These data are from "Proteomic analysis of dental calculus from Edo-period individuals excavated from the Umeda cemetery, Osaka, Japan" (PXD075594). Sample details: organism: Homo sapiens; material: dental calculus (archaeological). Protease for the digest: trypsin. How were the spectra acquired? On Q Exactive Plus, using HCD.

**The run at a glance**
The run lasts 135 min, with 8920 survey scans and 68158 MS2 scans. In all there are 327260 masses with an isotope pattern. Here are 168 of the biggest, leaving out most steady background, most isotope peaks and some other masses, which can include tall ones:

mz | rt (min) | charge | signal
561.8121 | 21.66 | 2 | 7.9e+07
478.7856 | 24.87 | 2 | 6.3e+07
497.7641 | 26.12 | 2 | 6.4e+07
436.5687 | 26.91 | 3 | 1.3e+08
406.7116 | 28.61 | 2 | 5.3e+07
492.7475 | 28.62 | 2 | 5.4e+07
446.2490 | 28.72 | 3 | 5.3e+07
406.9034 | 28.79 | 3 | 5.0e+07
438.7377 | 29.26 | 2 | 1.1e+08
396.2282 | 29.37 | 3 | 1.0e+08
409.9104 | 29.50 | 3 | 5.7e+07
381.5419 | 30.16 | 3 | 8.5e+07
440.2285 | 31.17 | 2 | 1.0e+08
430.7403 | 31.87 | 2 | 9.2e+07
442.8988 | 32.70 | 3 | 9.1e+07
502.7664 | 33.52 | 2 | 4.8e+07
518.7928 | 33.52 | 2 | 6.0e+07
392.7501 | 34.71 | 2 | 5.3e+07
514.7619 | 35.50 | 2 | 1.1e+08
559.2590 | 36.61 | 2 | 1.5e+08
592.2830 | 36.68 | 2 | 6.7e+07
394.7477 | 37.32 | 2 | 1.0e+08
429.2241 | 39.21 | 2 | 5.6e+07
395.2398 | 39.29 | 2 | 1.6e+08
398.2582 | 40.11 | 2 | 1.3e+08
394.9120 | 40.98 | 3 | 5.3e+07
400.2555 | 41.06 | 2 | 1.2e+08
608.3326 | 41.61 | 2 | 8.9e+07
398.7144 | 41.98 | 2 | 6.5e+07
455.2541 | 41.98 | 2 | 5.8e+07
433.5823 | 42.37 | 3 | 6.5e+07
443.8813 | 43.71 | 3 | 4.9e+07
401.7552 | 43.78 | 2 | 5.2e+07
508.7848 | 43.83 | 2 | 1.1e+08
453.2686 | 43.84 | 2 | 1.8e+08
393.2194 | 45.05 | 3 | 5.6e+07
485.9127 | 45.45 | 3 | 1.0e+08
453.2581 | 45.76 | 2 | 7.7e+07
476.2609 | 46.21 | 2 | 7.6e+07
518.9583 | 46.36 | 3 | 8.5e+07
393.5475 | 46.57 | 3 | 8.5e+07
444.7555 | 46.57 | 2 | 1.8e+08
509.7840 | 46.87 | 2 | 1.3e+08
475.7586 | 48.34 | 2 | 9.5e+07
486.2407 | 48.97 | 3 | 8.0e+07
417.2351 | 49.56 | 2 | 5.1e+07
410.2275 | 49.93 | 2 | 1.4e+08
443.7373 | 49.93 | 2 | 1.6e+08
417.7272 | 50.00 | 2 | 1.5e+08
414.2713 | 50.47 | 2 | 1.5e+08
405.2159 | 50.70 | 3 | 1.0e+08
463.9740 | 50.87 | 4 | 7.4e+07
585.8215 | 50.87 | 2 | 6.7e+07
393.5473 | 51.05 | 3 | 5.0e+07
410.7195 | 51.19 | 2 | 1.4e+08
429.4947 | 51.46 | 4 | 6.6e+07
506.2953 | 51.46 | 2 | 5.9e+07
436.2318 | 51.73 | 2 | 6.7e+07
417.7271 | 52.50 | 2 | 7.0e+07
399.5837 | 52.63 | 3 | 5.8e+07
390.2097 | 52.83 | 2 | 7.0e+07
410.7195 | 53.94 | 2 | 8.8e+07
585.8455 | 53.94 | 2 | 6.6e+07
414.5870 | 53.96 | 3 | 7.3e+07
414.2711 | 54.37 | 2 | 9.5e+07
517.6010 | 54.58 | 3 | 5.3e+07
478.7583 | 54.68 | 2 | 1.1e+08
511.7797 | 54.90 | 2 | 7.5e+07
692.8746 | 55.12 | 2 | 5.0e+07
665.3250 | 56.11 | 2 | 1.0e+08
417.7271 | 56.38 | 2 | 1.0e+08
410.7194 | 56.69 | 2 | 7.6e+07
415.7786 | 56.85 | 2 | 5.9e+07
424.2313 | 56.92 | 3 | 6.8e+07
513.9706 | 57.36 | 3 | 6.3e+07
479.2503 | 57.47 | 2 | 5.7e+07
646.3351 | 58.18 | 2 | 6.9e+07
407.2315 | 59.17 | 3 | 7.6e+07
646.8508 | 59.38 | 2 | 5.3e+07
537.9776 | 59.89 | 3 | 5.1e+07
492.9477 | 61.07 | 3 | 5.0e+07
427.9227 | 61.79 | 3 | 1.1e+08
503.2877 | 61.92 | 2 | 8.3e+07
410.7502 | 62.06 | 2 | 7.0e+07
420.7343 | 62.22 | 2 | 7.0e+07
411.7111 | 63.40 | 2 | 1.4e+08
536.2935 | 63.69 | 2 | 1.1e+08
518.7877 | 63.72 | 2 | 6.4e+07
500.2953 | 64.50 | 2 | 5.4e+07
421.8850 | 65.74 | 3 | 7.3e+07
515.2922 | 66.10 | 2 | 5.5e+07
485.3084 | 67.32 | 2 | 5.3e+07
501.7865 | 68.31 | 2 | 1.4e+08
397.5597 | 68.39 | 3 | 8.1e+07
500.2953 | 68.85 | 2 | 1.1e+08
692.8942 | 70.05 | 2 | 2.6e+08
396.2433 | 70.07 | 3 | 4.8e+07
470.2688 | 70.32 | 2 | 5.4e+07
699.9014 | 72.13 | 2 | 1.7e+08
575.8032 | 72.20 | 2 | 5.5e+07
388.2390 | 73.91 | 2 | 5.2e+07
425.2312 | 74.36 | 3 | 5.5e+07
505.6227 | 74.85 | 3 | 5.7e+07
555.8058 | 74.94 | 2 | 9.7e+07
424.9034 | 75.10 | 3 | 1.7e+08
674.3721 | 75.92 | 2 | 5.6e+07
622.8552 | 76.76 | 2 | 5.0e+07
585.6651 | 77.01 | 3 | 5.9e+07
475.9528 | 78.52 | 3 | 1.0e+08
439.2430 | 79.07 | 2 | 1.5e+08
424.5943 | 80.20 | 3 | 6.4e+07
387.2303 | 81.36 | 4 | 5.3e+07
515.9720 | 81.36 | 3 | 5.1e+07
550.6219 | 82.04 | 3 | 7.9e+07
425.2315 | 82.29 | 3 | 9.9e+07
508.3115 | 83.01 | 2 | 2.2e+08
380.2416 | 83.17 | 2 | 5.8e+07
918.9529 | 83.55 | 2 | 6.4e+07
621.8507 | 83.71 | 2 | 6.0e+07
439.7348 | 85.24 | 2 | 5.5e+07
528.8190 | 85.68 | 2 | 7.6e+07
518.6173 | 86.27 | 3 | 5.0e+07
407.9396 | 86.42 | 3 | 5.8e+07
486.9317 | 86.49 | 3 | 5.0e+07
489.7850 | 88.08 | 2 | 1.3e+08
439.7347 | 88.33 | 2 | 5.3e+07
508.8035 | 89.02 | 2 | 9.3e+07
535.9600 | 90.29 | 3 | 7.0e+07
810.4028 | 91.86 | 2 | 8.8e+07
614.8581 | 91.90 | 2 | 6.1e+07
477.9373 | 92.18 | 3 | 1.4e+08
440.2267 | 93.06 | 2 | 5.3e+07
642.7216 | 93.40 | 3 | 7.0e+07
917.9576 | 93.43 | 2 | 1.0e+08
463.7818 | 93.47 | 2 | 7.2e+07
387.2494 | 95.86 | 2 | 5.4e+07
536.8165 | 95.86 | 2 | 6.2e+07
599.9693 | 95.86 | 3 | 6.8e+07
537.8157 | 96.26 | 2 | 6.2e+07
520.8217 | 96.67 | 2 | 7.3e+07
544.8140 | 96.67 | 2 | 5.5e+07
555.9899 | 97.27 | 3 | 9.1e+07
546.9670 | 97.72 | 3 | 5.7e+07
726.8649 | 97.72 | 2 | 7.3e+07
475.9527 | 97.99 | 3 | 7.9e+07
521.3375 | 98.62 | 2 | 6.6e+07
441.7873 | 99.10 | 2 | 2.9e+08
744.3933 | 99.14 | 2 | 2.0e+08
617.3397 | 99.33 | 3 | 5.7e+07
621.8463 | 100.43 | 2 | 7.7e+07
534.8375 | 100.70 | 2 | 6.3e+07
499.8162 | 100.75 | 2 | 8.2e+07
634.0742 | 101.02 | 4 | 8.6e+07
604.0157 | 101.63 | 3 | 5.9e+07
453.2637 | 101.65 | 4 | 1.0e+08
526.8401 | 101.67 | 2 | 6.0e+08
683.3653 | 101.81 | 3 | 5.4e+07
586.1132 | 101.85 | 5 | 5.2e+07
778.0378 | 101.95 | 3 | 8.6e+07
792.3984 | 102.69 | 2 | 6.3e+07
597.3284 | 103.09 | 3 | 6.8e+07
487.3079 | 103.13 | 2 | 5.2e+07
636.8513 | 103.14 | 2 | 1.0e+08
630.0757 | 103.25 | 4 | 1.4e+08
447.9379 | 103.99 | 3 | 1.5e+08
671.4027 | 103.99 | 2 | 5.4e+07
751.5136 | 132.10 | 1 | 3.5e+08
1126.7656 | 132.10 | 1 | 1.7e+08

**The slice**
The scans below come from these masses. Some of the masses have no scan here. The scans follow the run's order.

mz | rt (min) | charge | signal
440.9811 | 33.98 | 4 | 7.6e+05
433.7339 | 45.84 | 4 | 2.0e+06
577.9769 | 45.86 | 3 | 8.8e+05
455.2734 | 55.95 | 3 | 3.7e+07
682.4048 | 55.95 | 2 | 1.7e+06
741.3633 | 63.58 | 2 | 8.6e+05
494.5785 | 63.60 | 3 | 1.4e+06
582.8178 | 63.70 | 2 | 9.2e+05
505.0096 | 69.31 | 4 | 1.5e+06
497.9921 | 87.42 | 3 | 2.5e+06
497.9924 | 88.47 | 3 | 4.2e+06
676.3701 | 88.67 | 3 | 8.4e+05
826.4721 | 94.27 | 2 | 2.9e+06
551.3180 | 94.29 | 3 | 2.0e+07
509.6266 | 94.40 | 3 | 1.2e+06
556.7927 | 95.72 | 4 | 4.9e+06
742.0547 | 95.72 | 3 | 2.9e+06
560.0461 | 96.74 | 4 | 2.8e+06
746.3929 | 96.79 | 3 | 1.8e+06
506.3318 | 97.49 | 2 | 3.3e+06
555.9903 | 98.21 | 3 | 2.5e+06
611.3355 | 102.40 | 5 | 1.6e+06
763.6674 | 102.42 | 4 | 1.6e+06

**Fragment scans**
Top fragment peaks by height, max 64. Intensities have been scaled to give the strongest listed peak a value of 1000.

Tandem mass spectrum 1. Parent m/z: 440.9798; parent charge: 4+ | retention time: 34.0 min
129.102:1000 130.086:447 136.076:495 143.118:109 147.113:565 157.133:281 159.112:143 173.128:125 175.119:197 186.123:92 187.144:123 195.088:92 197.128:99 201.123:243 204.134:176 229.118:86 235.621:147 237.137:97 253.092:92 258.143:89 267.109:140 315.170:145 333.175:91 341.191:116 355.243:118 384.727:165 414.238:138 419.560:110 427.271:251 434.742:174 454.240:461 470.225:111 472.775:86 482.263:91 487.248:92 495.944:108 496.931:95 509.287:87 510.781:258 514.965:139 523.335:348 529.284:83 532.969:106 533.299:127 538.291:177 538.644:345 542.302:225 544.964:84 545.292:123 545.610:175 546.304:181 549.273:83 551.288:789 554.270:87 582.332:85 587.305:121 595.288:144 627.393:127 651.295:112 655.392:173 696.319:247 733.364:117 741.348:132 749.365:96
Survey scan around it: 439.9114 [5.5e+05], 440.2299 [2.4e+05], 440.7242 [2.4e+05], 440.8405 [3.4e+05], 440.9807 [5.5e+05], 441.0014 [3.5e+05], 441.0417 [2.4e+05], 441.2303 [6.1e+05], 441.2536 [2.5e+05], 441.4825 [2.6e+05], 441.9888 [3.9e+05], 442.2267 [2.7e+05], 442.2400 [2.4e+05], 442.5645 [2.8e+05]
Peaks accounted for:
mz,ion
147.113,y1
204.134,y2
333.175,y3
235.621,y4^2
741.348,y7
414.238,b4
542.302,b5
655.392,b6
454.240,b8^2
510.781,b9^2
546.304,b10^2
129.102,y1-H2O
130.086,y1-NH3
186.123,y2-H2O
315.170,y3-H2O
627.393,a6
258.143,int TGV
Peptide call: RTGVQLHDLAAEHEGK
Confidence: firm, 99%
Alternatives: n/a

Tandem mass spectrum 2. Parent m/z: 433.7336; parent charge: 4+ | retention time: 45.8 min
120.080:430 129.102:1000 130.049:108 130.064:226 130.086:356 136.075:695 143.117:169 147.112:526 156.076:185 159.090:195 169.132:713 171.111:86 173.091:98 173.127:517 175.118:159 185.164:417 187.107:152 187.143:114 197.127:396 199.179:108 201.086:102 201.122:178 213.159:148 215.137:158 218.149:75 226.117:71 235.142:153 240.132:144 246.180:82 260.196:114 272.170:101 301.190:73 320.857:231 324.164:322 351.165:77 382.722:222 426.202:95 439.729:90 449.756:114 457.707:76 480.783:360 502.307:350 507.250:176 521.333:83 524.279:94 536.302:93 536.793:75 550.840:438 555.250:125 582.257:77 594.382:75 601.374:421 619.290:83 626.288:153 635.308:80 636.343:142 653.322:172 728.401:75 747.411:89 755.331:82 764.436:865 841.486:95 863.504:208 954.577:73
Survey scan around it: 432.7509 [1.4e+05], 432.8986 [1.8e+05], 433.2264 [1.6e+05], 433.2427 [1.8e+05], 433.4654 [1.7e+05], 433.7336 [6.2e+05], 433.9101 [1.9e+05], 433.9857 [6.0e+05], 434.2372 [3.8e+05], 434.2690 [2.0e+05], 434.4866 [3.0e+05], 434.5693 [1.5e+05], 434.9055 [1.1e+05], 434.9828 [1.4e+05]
Peaks accounted for:
mz,ion
147.112,y1
218.149,y2
502.307,y4
601.374,y5
301.190,y5^2
764.436,y6
382.722,y6^2
863.504,y7
480.783,y8^2
320.857,y8^3
129.102,y1-H2O
130.086,y1-NH3
201.122,y2-NH3
747.411,y6-NH3
536.302,y9-H2O^2
536.793,y9-NH3^2
636.343,y11-H2O^2
240.132,b2-NH3
120.080,b2-H2O^2
555.250,b4-NH3
626.288,b5-NH3
755.331,b6-NH3
426.202,b7-H2O^2
169.132,int PV-CO
173.091,int EA-CO
197.127,int PV
201.086,int EA
136.075,imm. Y
159.090,imm. W
Peptide call: QKWEAEPVYVQRAK
Confidence: firm, 99%
Alternatives: n/a

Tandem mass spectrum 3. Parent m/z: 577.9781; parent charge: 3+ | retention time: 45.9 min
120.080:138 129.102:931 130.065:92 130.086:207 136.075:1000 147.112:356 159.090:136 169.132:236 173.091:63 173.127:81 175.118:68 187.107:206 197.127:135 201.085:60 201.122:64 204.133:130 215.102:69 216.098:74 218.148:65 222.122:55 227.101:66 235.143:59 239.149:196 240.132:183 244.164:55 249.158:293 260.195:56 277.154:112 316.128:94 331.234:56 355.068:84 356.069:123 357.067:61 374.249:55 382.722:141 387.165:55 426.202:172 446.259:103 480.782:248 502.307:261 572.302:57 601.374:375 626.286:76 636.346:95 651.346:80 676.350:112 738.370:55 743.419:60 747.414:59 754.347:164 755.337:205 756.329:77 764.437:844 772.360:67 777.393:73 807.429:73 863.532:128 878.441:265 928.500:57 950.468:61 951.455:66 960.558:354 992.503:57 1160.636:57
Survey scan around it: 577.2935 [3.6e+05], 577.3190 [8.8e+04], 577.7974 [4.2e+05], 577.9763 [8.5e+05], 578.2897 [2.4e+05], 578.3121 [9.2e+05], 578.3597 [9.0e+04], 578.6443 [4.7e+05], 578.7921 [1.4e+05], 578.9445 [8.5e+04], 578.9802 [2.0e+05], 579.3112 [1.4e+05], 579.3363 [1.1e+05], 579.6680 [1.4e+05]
The same neutral mass as scan 2, in a different charge state and at about the same time. Shared peaks include that scan's y1, y2, y4, y5, y6, y6^2 and y8^2.
Peaks accounted for:
mz,ion
147.112,y1
218.148,y2
374.249,y3
502.307,y4
601.374,y5
764.437,y6
382.722,y6^2
960.558,y8
480.782,y8^2
1160.636,y10
222.122,b3^2
772.360,b6
129.102,y1-H2O
130.086,y1-NH3
201.122,y2-NH3
747.414,y6-NH3
239.149,b2-H2O
240.132,b2-NH3
120.080,b2-H2O^2
626.286,b5-NH3
754.347,b6-H2O
755.337,b6-NH3
426.202,b7-H2O^2
950.468,b8-H2O
951.455,b8-NH3
572.302,precursor-NH3^3
169.132,int PV-CO
173.091,int EA-CO
197.127,int PV
201.085,int EA
227.101,int EP
316.128,int WE
387.165,int WEA
743.419,int PVYVQR
136.075,imm. Y
159.090,imm. W
Peptide call: QKWEAEPVYVQRAK
Confidence: firm, 99%
Alternatives: n/a

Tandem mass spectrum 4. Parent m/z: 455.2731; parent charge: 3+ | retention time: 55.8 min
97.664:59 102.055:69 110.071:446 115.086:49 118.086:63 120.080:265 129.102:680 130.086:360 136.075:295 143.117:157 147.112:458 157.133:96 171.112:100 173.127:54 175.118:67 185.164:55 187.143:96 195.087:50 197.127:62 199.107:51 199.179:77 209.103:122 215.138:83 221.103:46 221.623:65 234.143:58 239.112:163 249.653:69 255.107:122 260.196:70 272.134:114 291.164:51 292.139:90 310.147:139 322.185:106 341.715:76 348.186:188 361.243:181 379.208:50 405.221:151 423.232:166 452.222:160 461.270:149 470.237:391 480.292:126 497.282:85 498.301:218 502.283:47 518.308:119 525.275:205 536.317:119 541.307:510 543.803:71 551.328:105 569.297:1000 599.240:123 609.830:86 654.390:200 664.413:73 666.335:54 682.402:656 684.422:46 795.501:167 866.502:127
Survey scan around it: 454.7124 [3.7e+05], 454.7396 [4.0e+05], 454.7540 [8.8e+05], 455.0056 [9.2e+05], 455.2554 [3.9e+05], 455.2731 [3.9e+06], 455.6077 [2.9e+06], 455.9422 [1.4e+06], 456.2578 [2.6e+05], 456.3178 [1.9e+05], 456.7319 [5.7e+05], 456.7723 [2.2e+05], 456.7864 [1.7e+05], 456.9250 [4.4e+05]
Peaks accounted for:
mz,ion
147.112,y1
260.196,y2
361.243,y3
498.301,y4
249.653,y4^2
341.715,y6^2
795.501,y7
272.134,b2
470.237,b4
569.297,b5
866.502,b8
502.283,b9^2
129.102,y1-H2O
130.086,y1-NH3
480.292,y4-H2O
551.328,y5-H2O
664.413,y6-H2O
255.107,b2-NH3
452.222,b4-H2O
543.803,b10-H2O^2
541.307,a5
682.402,precursor^2
171.112,int PT-CO
187.143,int TI-CO
197.127,int TI-H2O
199.107,int PT
209.103,int AH
215.138,int TI
221.103,int HT-H2O
239.112,int HT
292.139,int AHT-H2O
310.147,int AHT
322.185,int LAH
423.232,int LAHT
110.071,imm. H
Peptide call: DRPTVILAHTIK
Confidence: firm, 99%
Alternatives: n/a

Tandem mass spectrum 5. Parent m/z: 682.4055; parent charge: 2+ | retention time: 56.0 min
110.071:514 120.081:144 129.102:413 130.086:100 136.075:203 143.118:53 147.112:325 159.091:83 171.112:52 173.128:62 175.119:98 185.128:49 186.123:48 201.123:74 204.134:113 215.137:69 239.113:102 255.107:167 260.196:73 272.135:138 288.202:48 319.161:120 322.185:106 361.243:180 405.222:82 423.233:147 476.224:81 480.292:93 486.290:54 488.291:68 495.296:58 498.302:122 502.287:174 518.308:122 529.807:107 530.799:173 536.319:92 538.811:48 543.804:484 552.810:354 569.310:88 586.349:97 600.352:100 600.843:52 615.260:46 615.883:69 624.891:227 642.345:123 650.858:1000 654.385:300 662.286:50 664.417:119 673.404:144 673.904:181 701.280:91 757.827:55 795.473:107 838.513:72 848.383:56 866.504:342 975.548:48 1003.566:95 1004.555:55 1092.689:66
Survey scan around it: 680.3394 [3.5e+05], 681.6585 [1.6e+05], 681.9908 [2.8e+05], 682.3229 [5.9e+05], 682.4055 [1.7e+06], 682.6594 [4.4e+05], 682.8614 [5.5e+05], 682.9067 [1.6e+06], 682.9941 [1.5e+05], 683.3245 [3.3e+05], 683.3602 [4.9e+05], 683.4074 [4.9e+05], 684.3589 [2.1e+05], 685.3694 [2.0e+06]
The same neutral mass as scan 4, in a different charge state and at about the same time. The peaks in common include that scan's b2, b8, b9^2, y1, y2, y3 and y4.
Peaks accounted for:
mz,ion
147.112,y1
260.196,y2
361.243,y3
498.302,y4
624.891,y11^2
272.135,b2
795.473,b7
866.504,b8
1003.566,b9
502.287,b9^2
552.810,b10^2
129.102,y1-H2O
130.086,y1-NH3
480.292,y4-H2O
664.417,y6-H2O
615.883,y11-H2O^2
255.107,b2-NH3
543.804,b10-H2O^2
600.352,b11-H2O^2
600.843,b11-NH3^2
838.513,a8
673.404,precursor-H2O^2
173.128,int TV-CO
185.128,int LA
201.123,int TV
215.137,int TI
239.113,int HT
322.185,int LAH
423.233,int LAHT
110.071,imm. H
673.904,precursor-H2O^2 isotope
Peptide call: DRPTVILAHTIK
Confidence: firm, 99%
Alternatives: n/a

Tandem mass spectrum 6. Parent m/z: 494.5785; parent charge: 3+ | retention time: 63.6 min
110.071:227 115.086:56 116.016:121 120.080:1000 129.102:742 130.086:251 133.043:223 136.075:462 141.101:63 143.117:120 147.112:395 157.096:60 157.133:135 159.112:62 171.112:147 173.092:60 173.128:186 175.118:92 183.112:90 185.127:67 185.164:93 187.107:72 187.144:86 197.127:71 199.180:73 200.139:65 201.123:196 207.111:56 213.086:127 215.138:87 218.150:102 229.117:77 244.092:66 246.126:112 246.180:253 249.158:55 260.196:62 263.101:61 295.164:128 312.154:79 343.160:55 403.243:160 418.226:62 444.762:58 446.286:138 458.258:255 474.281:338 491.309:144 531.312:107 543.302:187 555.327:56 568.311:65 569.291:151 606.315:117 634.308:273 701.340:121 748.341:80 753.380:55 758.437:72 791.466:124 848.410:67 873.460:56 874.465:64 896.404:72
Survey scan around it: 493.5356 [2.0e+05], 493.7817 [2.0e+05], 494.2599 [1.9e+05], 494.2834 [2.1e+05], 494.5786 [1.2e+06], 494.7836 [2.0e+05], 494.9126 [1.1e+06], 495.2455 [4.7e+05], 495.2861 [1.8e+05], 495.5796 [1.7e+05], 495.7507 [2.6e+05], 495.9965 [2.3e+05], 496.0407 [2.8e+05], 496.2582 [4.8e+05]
Peaks accounted for:
mz,ion
147.112,y1
246.180,y2
458.258,y4
701.340,y6
848.410,y7
403.243,b3
474.281,b4
634.308,b5
896.404,b7
129.102,y1-H2O
130.086,y1-NH3
568.311,y5-H2O
569.291,y5-NH3
120.080,b2-NH3^2
446.286,a4
606.315,a5
312.154,int PDV
133.043,imm. C(cam)
Peptide call: RVFAC(cam)FDQPDVK
Confidence: firm, 99%
Alternatives: n/a

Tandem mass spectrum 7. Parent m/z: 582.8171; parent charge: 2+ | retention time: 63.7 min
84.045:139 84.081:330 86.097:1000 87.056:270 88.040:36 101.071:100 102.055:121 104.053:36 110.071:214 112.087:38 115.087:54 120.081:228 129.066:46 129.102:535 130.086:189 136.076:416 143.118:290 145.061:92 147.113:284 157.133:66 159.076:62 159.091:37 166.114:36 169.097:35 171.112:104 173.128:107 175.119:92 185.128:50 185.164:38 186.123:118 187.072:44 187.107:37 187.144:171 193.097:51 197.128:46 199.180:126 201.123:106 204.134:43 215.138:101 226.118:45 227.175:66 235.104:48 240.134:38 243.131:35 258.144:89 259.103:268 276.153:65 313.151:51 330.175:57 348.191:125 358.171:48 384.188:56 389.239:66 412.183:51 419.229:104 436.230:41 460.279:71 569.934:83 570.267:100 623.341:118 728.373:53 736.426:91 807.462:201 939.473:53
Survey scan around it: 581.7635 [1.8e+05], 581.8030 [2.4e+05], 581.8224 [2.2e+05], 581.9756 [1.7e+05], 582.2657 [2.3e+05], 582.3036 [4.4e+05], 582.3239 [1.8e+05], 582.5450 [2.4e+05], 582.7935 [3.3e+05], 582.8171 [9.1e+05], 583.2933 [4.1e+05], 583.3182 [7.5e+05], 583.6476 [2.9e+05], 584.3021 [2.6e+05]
Peaks accounted for:
mz,ion
147.113,y1
276.153,y2
389.239,y3
460.279,y4
623.341,y5
736.426,y6
807.462,y7
145.061,b2
259.103,b3
358.171,b4
129.102,y1-H2O
130.086,y1-NH3
258.144,y2-H2O
412.183,b5-NH3
330.175,a4
348.191,int AIY
419.229,int AIYA
84.045,imm. E-H2O
84.081,imm. K-NH3
86.097,imm. L/I
87.056,imm. N
102.055,imm. E
136.076,imm. Y
Peptide call: SGNVAIYAIEK
Confidence: firm, 99%
Alternatives: n/a

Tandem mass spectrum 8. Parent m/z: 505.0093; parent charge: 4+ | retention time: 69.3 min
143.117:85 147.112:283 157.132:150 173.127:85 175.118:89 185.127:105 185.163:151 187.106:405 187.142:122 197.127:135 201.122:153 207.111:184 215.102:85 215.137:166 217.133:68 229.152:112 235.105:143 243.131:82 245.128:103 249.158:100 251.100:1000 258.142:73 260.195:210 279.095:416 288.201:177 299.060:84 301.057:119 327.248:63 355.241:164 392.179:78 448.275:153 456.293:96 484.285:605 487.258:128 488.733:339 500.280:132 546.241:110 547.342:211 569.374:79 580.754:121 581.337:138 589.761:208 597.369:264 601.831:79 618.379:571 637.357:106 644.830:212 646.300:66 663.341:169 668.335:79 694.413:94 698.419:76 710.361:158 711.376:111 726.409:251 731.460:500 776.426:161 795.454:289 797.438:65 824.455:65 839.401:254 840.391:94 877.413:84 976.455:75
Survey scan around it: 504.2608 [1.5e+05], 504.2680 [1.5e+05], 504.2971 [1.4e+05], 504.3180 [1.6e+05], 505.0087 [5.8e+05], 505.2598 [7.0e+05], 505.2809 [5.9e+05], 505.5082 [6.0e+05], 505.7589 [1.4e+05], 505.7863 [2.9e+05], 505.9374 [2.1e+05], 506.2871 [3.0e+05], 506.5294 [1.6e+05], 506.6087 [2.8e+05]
Peaks accounted for:
mz,ion
147.112,y1
710.361,y5
839.401,y6
976.455,y7
488.733,y7^2
546.241,y8^2
589.761,y9^2
646.300,y10^2
355.241,b3
484.285,b4
597.369,b5
726.409,b6
217.133,y3-NH3^2
580.754,y9-H2O^2
327.248,a3
569.374,a5
Peptide call: RVVELEISDHEMERFK
Confidence: firm, 99%
Alternatives: n/a

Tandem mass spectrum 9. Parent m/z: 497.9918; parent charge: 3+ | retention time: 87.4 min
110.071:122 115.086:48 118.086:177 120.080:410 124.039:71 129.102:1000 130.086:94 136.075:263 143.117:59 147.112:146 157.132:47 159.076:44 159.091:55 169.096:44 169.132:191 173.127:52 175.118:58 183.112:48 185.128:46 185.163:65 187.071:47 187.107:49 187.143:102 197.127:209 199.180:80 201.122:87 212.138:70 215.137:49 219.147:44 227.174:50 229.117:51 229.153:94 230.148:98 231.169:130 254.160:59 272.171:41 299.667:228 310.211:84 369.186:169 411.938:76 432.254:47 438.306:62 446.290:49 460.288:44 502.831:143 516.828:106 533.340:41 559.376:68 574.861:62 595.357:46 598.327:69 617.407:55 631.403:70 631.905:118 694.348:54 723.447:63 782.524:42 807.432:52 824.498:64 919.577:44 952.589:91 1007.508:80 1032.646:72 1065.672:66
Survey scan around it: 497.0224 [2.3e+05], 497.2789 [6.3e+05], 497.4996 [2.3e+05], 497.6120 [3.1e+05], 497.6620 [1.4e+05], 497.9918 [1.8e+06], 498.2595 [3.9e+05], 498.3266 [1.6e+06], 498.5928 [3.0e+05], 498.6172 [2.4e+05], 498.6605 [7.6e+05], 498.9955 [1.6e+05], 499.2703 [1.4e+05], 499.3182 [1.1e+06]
Peaks accounted for:
mz,ion
118.086,y1
231.169,y2
631.905,y11^2
230.148,b2
598.327,b5
299.667,b5^2
824.498,b7
952.589,b8
574.861,b10^2
631.403,b11^2
212.138,b2-H2O
Peptide call: TKPRDLIKPVILV
Confidence: firm, 98%
Alternatives: n/a

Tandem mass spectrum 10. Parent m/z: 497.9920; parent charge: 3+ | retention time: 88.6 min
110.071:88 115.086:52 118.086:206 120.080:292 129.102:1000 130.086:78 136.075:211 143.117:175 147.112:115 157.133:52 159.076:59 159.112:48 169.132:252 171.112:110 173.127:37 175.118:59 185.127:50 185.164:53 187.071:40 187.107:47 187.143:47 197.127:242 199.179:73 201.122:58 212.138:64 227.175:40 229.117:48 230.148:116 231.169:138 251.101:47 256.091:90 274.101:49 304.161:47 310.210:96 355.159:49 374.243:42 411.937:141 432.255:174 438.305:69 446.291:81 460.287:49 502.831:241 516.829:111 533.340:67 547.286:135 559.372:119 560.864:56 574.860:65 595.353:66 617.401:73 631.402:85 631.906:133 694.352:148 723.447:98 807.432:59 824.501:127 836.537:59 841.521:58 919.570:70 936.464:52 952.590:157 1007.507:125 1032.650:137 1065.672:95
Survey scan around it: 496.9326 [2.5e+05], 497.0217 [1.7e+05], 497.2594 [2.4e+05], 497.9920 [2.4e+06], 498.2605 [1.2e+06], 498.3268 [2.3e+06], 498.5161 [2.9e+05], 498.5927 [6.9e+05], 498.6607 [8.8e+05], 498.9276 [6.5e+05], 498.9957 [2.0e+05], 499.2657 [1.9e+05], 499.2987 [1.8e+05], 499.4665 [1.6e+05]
Same precursor as scan 9. The peaks in common include scan 9's b2, b7, b8, b10^2, b11^2, y1, y2 and y11^2.
Peaks accounted for:
mz,ion
118.086,y1
231.169,y2
631.906,y11^2
230.148,b2
824.501,b7
952.590,b8
574.860,b10^2
631.402,b11^2
212.138,b2-H2O
Peptide call: TKPRDLIKPVILV
Confidence: firm, 98%
Alternatives: n/a

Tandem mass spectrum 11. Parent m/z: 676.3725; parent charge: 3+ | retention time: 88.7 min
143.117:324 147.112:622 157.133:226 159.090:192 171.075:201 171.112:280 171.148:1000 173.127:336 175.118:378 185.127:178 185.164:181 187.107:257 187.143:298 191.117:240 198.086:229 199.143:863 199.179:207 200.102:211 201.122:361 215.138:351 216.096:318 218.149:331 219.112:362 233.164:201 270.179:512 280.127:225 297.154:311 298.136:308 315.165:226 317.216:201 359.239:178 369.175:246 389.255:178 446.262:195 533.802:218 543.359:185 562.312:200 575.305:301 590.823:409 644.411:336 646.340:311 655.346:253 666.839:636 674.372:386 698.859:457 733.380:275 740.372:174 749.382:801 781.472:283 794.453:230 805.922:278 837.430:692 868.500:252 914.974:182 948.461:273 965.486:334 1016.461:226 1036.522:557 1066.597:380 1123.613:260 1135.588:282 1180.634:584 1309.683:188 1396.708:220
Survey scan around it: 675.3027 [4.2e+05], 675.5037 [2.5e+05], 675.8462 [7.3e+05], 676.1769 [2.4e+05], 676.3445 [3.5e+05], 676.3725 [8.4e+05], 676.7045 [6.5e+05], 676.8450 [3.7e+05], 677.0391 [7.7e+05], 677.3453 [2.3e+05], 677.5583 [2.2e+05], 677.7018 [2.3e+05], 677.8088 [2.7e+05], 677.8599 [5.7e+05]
Peaks accounted for:
mz,ion
175.118,y1
359.239,y3
543.359,y5
644.411,y6
781.472,y7
868.500,y8
1066.597,y10
533.802,y10^2
1123.613,y11
562.312,y11^2
1180.634,y12
590.823,y12^2
1309.683,y13
655.346,y13^2
1396.708,y14
698.859,y14^2
749.382,y15^2
805.922,y16^2
914.974,y18^2
199.143,b2
270.179,b3
646.340,y13-H2O^2
740.372,y15-H2O^2
171.148,a2
143.117,int VA-CO
157.133,int AI-CO
171.112,int VA
185.127,int AI
187.143,int IT-CO
191.117,int AF-CO
215.138,int IT
219.112,int AF
Peptide call: VVAFITSEGGPTSHTAILAR
Confidence: good, 90%
Alternatives: n/a

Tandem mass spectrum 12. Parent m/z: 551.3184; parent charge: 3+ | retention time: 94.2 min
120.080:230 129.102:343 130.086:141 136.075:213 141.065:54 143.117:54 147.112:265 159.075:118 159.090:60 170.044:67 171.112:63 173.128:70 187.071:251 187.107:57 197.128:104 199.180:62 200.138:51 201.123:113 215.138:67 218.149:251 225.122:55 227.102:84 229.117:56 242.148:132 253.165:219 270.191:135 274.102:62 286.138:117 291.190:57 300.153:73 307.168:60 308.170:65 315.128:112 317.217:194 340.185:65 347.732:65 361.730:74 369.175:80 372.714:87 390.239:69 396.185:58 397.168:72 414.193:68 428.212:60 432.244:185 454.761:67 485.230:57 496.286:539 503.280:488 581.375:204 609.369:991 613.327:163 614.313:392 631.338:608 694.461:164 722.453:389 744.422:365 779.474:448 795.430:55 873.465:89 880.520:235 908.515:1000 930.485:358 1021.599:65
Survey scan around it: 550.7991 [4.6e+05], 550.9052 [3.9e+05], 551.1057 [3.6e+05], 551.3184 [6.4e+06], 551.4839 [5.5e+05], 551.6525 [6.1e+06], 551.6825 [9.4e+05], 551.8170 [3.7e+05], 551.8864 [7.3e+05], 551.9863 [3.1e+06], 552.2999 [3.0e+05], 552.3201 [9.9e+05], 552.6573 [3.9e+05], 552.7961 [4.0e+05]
Peaks accounted for:
mz,ion
147.112,y1
218.149,y2
317.217,y3
432.244,y4
503.280,y5
631.338,y6
744.422,y7
372.714,y7^2
873.465,y8
930.485,y9
270.191,b2
496.286,b4
609.369,b5
722.453,b6
361.730,b6^2
779.474,b7
390.239,b7^2
908.515,b8
454.761,b8^2
1021.599,b9
129.102,y1-H2O
130.086,y1-NH3
200.138,y2-H2O
201.123,y2-NH3
613.327,y6-H2O
614.313,y6-NH3
307.168,y6-H2O^2
253.165,b2-NH3
581.375,a5
694.461,a6
880.520,a8
143.117,int LG-CO
159.075,int GE-CO
171.112,int LG
187.071,int GE
227.102,int PE
242.148,int IQ
286.138,int ADV
300.153,int LGE
315.128,int QAD
340.185,int PEL
414.193,int QADV
428.212,int GEIQ
Peptide call: LRPELLGEIQADVAK
Confidence: firm, 99%
Alternatives: n/a

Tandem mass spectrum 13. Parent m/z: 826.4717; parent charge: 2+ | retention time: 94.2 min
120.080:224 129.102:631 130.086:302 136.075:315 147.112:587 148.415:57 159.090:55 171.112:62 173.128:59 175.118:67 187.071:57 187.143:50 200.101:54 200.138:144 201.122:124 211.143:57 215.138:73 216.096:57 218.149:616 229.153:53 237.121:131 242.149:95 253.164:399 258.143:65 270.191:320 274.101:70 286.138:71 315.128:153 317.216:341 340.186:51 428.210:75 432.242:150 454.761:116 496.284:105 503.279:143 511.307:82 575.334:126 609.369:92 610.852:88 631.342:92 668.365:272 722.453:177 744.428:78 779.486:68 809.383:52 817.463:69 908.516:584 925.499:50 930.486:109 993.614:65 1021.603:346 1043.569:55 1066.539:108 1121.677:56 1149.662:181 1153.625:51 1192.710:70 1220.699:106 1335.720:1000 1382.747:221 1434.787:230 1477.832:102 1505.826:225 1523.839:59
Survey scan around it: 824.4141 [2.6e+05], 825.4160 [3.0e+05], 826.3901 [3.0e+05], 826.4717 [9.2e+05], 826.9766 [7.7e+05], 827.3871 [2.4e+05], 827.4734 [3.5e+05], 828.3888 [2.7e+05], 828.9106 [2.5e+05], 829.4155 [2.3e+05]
Same neutral mass as scan 12, in a different charge state and at about the same time. Recurring here: that scan's y1, y2, y3, y4, y5, y6, y7 and y9.
Peaks accounted for:
mz,ion
147.112,y1
218.149,y2
317.216,y3
432.242,y4
503.279,y5
631.342,y6
744.428,y7
930.486,y9
1043.569,y10
1382.747,y13
270.191,b2
496.284,b4
609.369,b5
722.453,b6
908.516,b8
454.761,b8^2
1021.603,b9
511.307,b9^2
1149.662,b10
575.334,b10^2
1220.699,b11
610.852,b11^2
1335.720,b12
668.365,b12^2
1434.787,b13
1505.826,b14
129.102,y1-H2O
130.086,y1-NH3
200.138,y2-H2O
201.122,y2-NH3
253.164,b2-NH3
1477.832,a14
817.463,precursor-H2O^2
171.112,int LG
187.071,int GE
200.101,int QA
242.149,int IQ
286.138,int ADV
315.128,int QAD
340.186,int PEL
428.210,int GEIQ
Peptide call: LRPELLGEIQADVAK
Confidence: firm, 99%
Alternatives: n/a

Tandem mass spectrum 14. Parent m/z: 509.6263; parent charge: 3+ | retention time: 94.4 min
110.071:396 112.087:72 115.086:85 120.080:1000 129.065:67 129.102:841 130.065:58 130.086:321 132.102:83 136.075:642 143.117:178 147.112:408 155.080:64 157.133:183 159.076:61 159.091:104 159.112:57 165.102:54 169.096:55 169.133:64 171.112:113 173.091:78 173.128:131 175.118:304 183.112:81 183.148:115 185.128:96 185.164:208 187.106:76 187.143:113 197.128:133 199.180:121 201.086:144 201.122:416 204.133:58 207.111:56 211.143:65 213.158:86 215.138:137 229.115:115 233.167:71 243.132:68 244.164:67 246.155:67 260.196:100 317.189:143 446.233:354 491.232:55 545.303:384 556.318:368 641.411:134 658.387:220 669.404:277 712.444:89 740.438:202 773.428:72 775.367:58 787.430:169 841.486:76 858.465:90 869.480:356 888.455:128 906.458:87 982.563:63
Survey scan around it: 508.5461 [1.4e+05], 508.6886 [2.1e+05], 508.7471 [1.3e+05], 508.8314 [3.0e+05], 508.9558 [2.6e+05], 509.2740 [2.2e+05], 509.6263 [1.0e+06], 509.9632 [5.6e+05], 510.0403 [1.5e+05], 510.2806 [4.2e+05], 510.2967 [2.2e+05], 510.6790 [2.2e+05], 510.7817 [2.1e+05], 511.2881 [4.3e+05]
Peaks accounted for:
mz,ion
175.118,y1
246.155,y2
317.189,y3
446.233,y4
545.303,y5
658.387,y6
787.430,y7
858.465,y8
556.318,b6
669.404,b7
740.438,b8
869.480,b9
982.563,b10
641.411,a7
712.444,a8
841.486,a9
112.087,imm. R-NH3
Peptide call: RLTGAGLAELVEAAR
Confidence: firm, 99%
Alternatives: n/a

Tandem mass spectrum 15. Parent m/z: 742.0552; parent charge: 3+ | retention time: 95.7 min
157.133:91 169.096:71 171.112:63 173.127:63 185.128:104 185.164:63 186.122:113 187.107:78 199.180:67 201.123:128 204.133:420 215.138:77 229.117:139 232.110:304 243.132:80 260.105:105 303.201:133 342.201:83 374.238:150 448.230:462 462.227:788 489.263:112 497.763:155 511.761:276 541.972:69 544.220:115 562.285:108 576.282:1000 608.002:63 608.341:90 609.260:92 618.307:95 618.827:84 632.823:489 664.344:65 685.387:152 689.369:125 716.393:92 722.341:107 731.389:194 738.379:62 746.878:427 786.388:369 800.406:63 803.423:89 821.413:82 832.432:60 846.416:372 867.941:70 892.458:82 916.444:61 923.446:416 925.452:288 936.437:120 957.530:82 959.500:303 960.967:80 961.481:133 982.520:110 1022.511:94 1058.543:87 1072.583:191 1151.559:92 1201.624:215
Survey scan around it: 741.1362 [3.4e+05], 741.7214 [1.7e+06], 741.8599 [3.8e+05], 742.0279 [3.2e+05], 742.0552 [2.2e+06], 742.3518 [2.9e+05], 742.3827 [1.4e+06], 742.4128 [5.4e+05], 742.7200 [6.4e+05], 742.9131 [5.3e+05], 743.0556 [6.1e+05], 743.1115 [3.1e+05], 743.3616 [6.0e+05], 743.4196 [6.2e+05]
Peaks accounted for:
mz,ion
204.133,y2
303.201,y3
374.238,y4
489.263,y5
618.307,y6
731.389,y7
846.416,y8
959.500,y9
1072.583,y10
1201.624,y11
982.520,y18^2
260.105,b2
786.388,b7
923.446,b8
462.227,b8^2
1022.511,b9
511.761,b9^2
1151.559,b10
576.282,b10^2
632.823,b11^2
689.369,b12^2
746.878,b13^2
803.423,b14^2
867.941,b15^2
925.452,b16^2
960.967,b17^2
186.122,y2-H2O
187.107,y2-NH3
916.444,b16-H2O^2
232.110,a2
157.133,int AL-CO
171.112,int VA
185.128,int AL
201.123,int VE-CO
215.138,int EL-CO
229.117,int VE
243.132,int EL
342.201,int VEL
Peptide call: C(cam)VALRGEHVELIDLEDAVGK selected as M+1
Confidence: firm, 99%
Alternatives: n/a

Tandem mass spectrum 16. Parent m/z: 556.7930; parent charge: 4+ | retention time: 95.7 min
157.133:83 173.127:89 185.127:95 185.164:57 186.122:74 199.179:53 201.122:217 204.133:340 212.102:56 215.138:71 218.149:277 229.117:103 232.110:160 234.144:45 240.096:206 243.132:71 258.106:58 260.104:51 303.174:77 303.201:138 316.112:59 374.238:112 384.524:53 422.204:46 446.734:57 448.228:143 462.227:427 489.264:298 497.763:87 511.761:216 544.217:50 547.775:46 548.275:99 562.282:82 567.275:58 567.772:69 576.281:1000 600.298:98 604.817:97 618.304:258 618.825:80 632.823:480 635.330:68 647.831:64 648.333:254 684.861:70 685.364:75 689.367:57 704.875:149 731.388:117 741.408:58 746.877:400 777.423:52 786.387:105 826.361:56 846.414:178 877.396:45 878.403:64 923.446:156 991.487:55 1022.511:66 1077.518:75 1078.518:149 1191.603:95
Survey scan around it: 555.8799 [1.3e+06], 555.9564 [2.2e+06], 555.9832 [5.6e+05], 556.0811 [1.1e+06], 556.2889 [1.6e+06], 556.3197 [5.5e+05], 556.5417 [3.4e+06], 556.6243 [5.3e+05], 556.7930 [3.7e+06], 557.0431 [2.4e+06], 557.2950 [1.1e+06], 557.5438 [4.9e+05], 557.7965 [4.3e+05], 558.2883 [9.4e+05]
Peaks accounted for:
mz,ion
204.133,y2
303.201,y3
374.238,y4
489.264,y5
618.304,y6
731.388,y7
846.414,y8
260.104,b2
786.387,b7
923.446,b8
462.227,b8^2
1022.511,b9
511.761,b9^2
576.281,b10^2
384.524,b10^3
632.823,b11^2
689.367,b12^2
746.877,b13^2
186.122,y2-H2O
600.298,y6-H2O
567.275,b10-H2O^2
567.772,b10-NH3^2
232.110,a2
157.133,int AL-CO
185.127,int AL
201.122,int VE-CO
215.138,int EL-CO
229.117,int VE
243.132,int EL
316.112,int EDA
Peptide call: C(cam)VALRGEHVELIDLEDAVGK selected as M+1
Confidence: firm, 99%
Alternatives: n/a

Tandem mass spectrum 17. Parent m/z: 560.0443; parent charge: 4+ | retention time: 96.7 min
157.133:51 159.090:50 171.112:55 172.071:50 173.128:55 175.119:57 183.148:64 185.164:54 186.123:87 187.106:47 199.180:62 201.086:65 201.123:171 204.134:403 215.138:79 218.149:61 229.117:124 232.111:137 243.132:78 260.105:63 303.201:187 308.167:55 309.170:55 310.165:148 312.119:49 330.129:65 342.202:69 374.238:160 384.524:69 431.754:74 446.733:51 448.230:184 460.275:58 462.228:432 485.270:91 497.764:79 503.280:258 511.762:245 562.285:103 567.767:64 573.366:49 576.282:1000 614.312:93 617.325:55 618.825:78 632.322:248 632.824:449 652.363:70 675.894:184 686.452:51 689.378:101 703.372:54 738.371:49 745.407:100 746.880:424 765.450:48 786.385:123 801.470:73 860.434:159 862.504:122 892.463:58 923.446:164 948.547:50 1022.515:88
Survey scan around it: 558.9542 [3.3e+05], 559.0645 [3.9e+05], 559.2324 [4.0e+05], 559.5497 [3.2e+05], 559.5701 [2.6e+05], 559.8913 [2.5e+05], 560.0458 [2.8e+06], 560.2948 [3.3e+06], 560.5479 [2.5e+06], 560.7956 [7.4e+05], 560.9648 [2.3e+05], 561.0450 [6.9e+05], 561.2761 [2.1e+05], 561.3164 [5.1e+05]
Peaks accounted for: none
Peptide call: unassigned

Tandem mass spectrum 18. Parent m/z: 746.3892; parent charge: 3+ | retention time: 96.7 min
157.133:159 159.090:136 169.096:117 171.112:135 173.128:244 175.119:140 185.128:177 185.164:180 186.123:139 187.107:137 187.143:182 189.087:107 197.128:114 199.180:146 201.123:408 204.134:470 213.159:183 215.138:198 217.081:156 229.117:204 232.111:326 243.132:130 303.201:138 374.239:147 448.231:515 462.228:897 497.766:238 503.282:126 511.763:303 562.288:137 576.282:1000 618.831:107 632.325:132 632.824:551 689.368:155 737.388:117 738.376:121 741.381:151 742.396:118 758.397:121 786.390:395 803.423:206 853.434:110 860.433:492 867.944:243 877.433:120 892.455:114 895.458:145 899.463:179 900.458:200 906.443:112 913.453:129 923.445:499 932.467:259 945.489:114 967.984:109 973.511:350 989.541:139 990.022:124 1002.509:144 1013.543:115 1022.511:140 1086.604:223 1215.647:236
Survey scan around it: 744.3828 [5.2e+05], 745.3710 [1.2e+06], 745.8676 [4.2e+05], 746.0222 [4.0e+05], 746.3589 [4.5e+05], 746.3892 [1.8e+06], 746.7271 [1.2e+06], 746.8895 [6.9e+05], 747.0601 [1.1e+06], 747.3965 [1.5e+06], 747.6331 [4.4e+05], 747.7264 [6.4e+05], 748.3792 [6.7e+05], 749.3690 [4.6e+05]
Peaks accounted for: none
Peptide call: unknown

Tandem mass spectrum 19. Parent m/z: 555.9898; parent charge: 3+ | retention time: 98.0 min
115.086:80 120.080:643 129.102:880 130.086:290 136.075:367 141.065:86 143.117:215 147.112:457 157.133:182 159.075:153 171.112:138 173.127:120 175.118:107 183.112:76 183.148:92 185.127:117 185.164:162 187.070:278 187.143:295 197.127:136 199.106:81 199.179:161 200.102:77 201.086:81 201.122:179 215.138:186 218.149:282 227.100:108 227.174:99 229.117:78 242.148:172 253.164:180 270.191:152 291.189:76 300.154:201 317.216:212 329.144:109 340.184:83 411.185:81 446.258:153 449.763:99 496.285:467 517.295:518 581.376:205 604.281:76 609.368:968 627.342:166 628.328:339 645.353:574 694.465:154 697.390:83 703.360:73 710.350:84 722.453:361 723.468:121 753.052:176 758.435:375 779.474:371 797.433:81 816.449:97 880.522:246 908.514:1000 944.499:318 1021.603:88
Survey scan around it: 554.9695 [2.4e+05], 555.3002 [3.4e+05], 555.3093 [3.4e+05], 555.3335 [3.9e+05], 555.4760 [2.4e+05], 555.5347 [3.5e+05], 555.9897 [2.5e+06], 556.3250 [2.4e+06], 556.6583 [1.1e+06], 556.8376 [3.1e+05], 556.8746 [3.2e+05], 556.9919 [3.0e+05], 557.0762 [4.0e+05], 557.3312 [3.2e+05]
Peaks accounted for: none
Peptide call: no peptide assigned

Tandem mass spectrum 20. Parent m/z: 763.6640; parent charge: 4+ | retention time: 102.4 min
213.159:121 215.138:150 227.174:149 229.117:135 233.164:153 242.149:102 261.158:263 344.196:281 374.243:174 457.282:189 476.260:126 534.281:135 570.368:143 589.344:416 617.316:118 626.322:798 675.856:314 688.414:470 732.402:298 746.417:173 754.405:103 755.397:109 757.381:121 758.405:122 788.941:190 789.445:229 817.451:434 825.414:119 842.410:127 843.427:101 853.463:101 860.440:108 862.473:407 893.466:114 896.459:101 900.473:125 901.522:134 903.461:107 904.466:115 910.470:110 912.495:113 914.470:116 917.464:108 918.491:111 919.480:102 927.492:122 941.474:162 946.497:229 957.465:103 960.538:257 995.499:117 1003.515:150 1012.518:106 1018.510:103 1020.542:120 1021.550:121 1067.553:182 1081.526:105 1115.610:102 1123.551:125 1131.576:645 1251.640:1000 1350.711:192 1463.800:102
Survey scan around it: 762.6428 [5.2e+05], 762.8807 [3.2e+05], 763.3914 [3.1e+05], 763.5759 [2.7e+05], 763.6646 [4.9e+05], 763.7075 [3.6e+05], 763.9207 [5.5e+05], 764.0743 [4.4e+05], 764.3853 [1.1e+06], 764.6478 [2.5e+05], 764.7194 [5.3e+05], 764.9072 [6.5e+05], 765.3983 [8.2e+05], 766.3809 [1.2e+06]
Peaks accounted for:
mz,ion
1067.553,y10
534.281,y10^2
1251.640,y12
626.322,y12^2
1350.711,y13
675.856,y13^2
1463.800,y14
732.402,y14^2
788.941,y15^2
862.473,y16^2
960.538,y18^2
476.260,b5
589.344,b6
688.414,b7
817.451,b8
946.497,b9
1003.515,b10
1131.576,b11
896.459,y8-NH3
617.316,y12-H2O^2
853.463,y16-H2O^2
213.159,int LV
227.174,int II
229.117,int VE
233.164,int FI-CO
261.158,int FI
344.196,int PVF
374.243,int FII
457.282,int PVFI
789.445,y15^2 isotope
Peptide call: HGPIALVEEGQPVFIIVPSPGGRESLHSK selected as M+1
Confidence: good, 90%
Alternatives: n/a

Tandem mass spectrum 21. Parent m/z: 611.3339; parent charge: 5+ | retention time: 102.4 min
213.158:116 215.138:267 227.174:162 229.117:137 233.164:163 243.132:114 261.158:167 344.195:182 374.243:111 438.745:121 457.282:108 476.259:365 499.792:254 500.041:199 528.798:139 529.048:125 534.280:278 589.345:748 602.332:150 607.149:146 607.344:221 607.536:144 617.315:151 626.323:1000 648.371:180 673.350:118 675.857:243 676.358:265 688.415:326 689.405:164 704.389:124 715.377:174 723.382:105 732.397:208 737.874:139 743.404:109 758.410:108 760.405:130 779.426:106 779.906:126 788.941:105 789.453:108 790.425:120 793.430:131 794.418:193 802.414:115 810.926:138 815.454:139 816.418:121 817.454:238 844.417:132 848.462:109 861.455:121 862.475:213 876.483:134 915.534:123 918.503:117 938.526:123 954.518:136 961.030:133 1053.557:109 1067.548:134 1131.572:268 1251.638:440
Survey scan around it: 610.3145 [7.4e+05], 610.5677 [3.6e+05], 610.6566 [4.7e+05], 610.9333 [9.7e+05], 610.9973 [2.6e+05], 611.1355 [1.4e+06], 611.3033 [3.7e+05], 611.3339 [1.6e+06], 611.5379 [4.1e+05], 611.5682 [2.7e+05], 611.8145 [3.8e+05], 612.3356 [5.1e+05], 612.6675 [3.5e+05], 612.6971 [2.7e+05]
Peaks accounted for:
mz,ion
1067.548,y10
534.280,y10^2
1251.638,y12
626.323,y12^2
675.857,y13^2
732.397,y14^2
788.941,y15^2
862.475,y16^2
476.259,b5
589.345,b6
688.415,b7
817.454,b8
1131.572,b11
617.315,y12-H2O^2
789.453,a8
213.158,int LV
227.174,int II
229.117,int VE
233.164,int FI-CO
261.158,int FI
344.195,int PVF
374.243,int FII
457.282,int PVFI
676.358,y13^2 isotope
Peptide call: HGPIALVEEGQPVFIIVPSPGGRESLHSK selected as M+2
Confidence: good, 90%
Alternatives: n/a

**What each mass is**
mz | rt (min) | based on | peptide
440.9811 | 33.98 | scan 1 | RTGVQLHDLAAEHEGK
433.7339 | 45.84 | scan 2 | QKWEAEPVYVQRAK
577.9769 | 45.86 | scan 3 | QKWEAEPVYVQRAK
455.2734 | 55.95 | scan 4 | DRPTVILAHTIK
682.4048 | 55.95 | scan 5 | DRPTVILAHTIK
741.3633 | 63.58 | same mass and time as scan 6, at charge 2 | RVFAC(cam)FDQPDVK
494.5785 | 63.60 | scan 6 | RVFAC(cam)FDQPDVK
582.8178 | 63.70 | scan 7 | SGNVAIYAIEK
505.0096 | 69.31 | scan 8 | RVVELEISDHEMERFK
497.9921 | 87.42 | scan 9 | TKPRDLIKPVILV
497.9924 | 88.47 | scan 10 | TKPRDLIKPVILV
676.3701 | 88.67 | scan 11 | VVAFITSEGGPTSHTAILAR
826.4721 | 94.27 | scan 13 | LRPELLGEIQADVAK
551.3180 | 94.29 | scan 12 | LRPELLGEIQADVAK
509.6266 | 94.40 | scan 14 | RLTGAGLAELVEAAR
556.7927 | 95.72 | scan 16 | C(cam)VALRGEHVELIDLEDAVGK selected as M+1
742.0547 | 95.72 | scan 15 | C(cam)VALRGEHVELIDLEDAVGK selected as M+1
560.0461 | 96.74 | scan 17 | unknown
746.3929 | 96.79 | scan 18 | unknown
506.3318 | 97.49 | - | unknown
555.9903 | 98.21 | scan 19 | unknown
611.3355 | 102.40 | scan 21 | HGPIALVEEGQPVFIIVPSPGGRESLHSK selected as M+2
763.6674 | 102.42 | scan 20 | HGPIALVEEGQPVFIIVPSPGGRESLHSK selected as M+1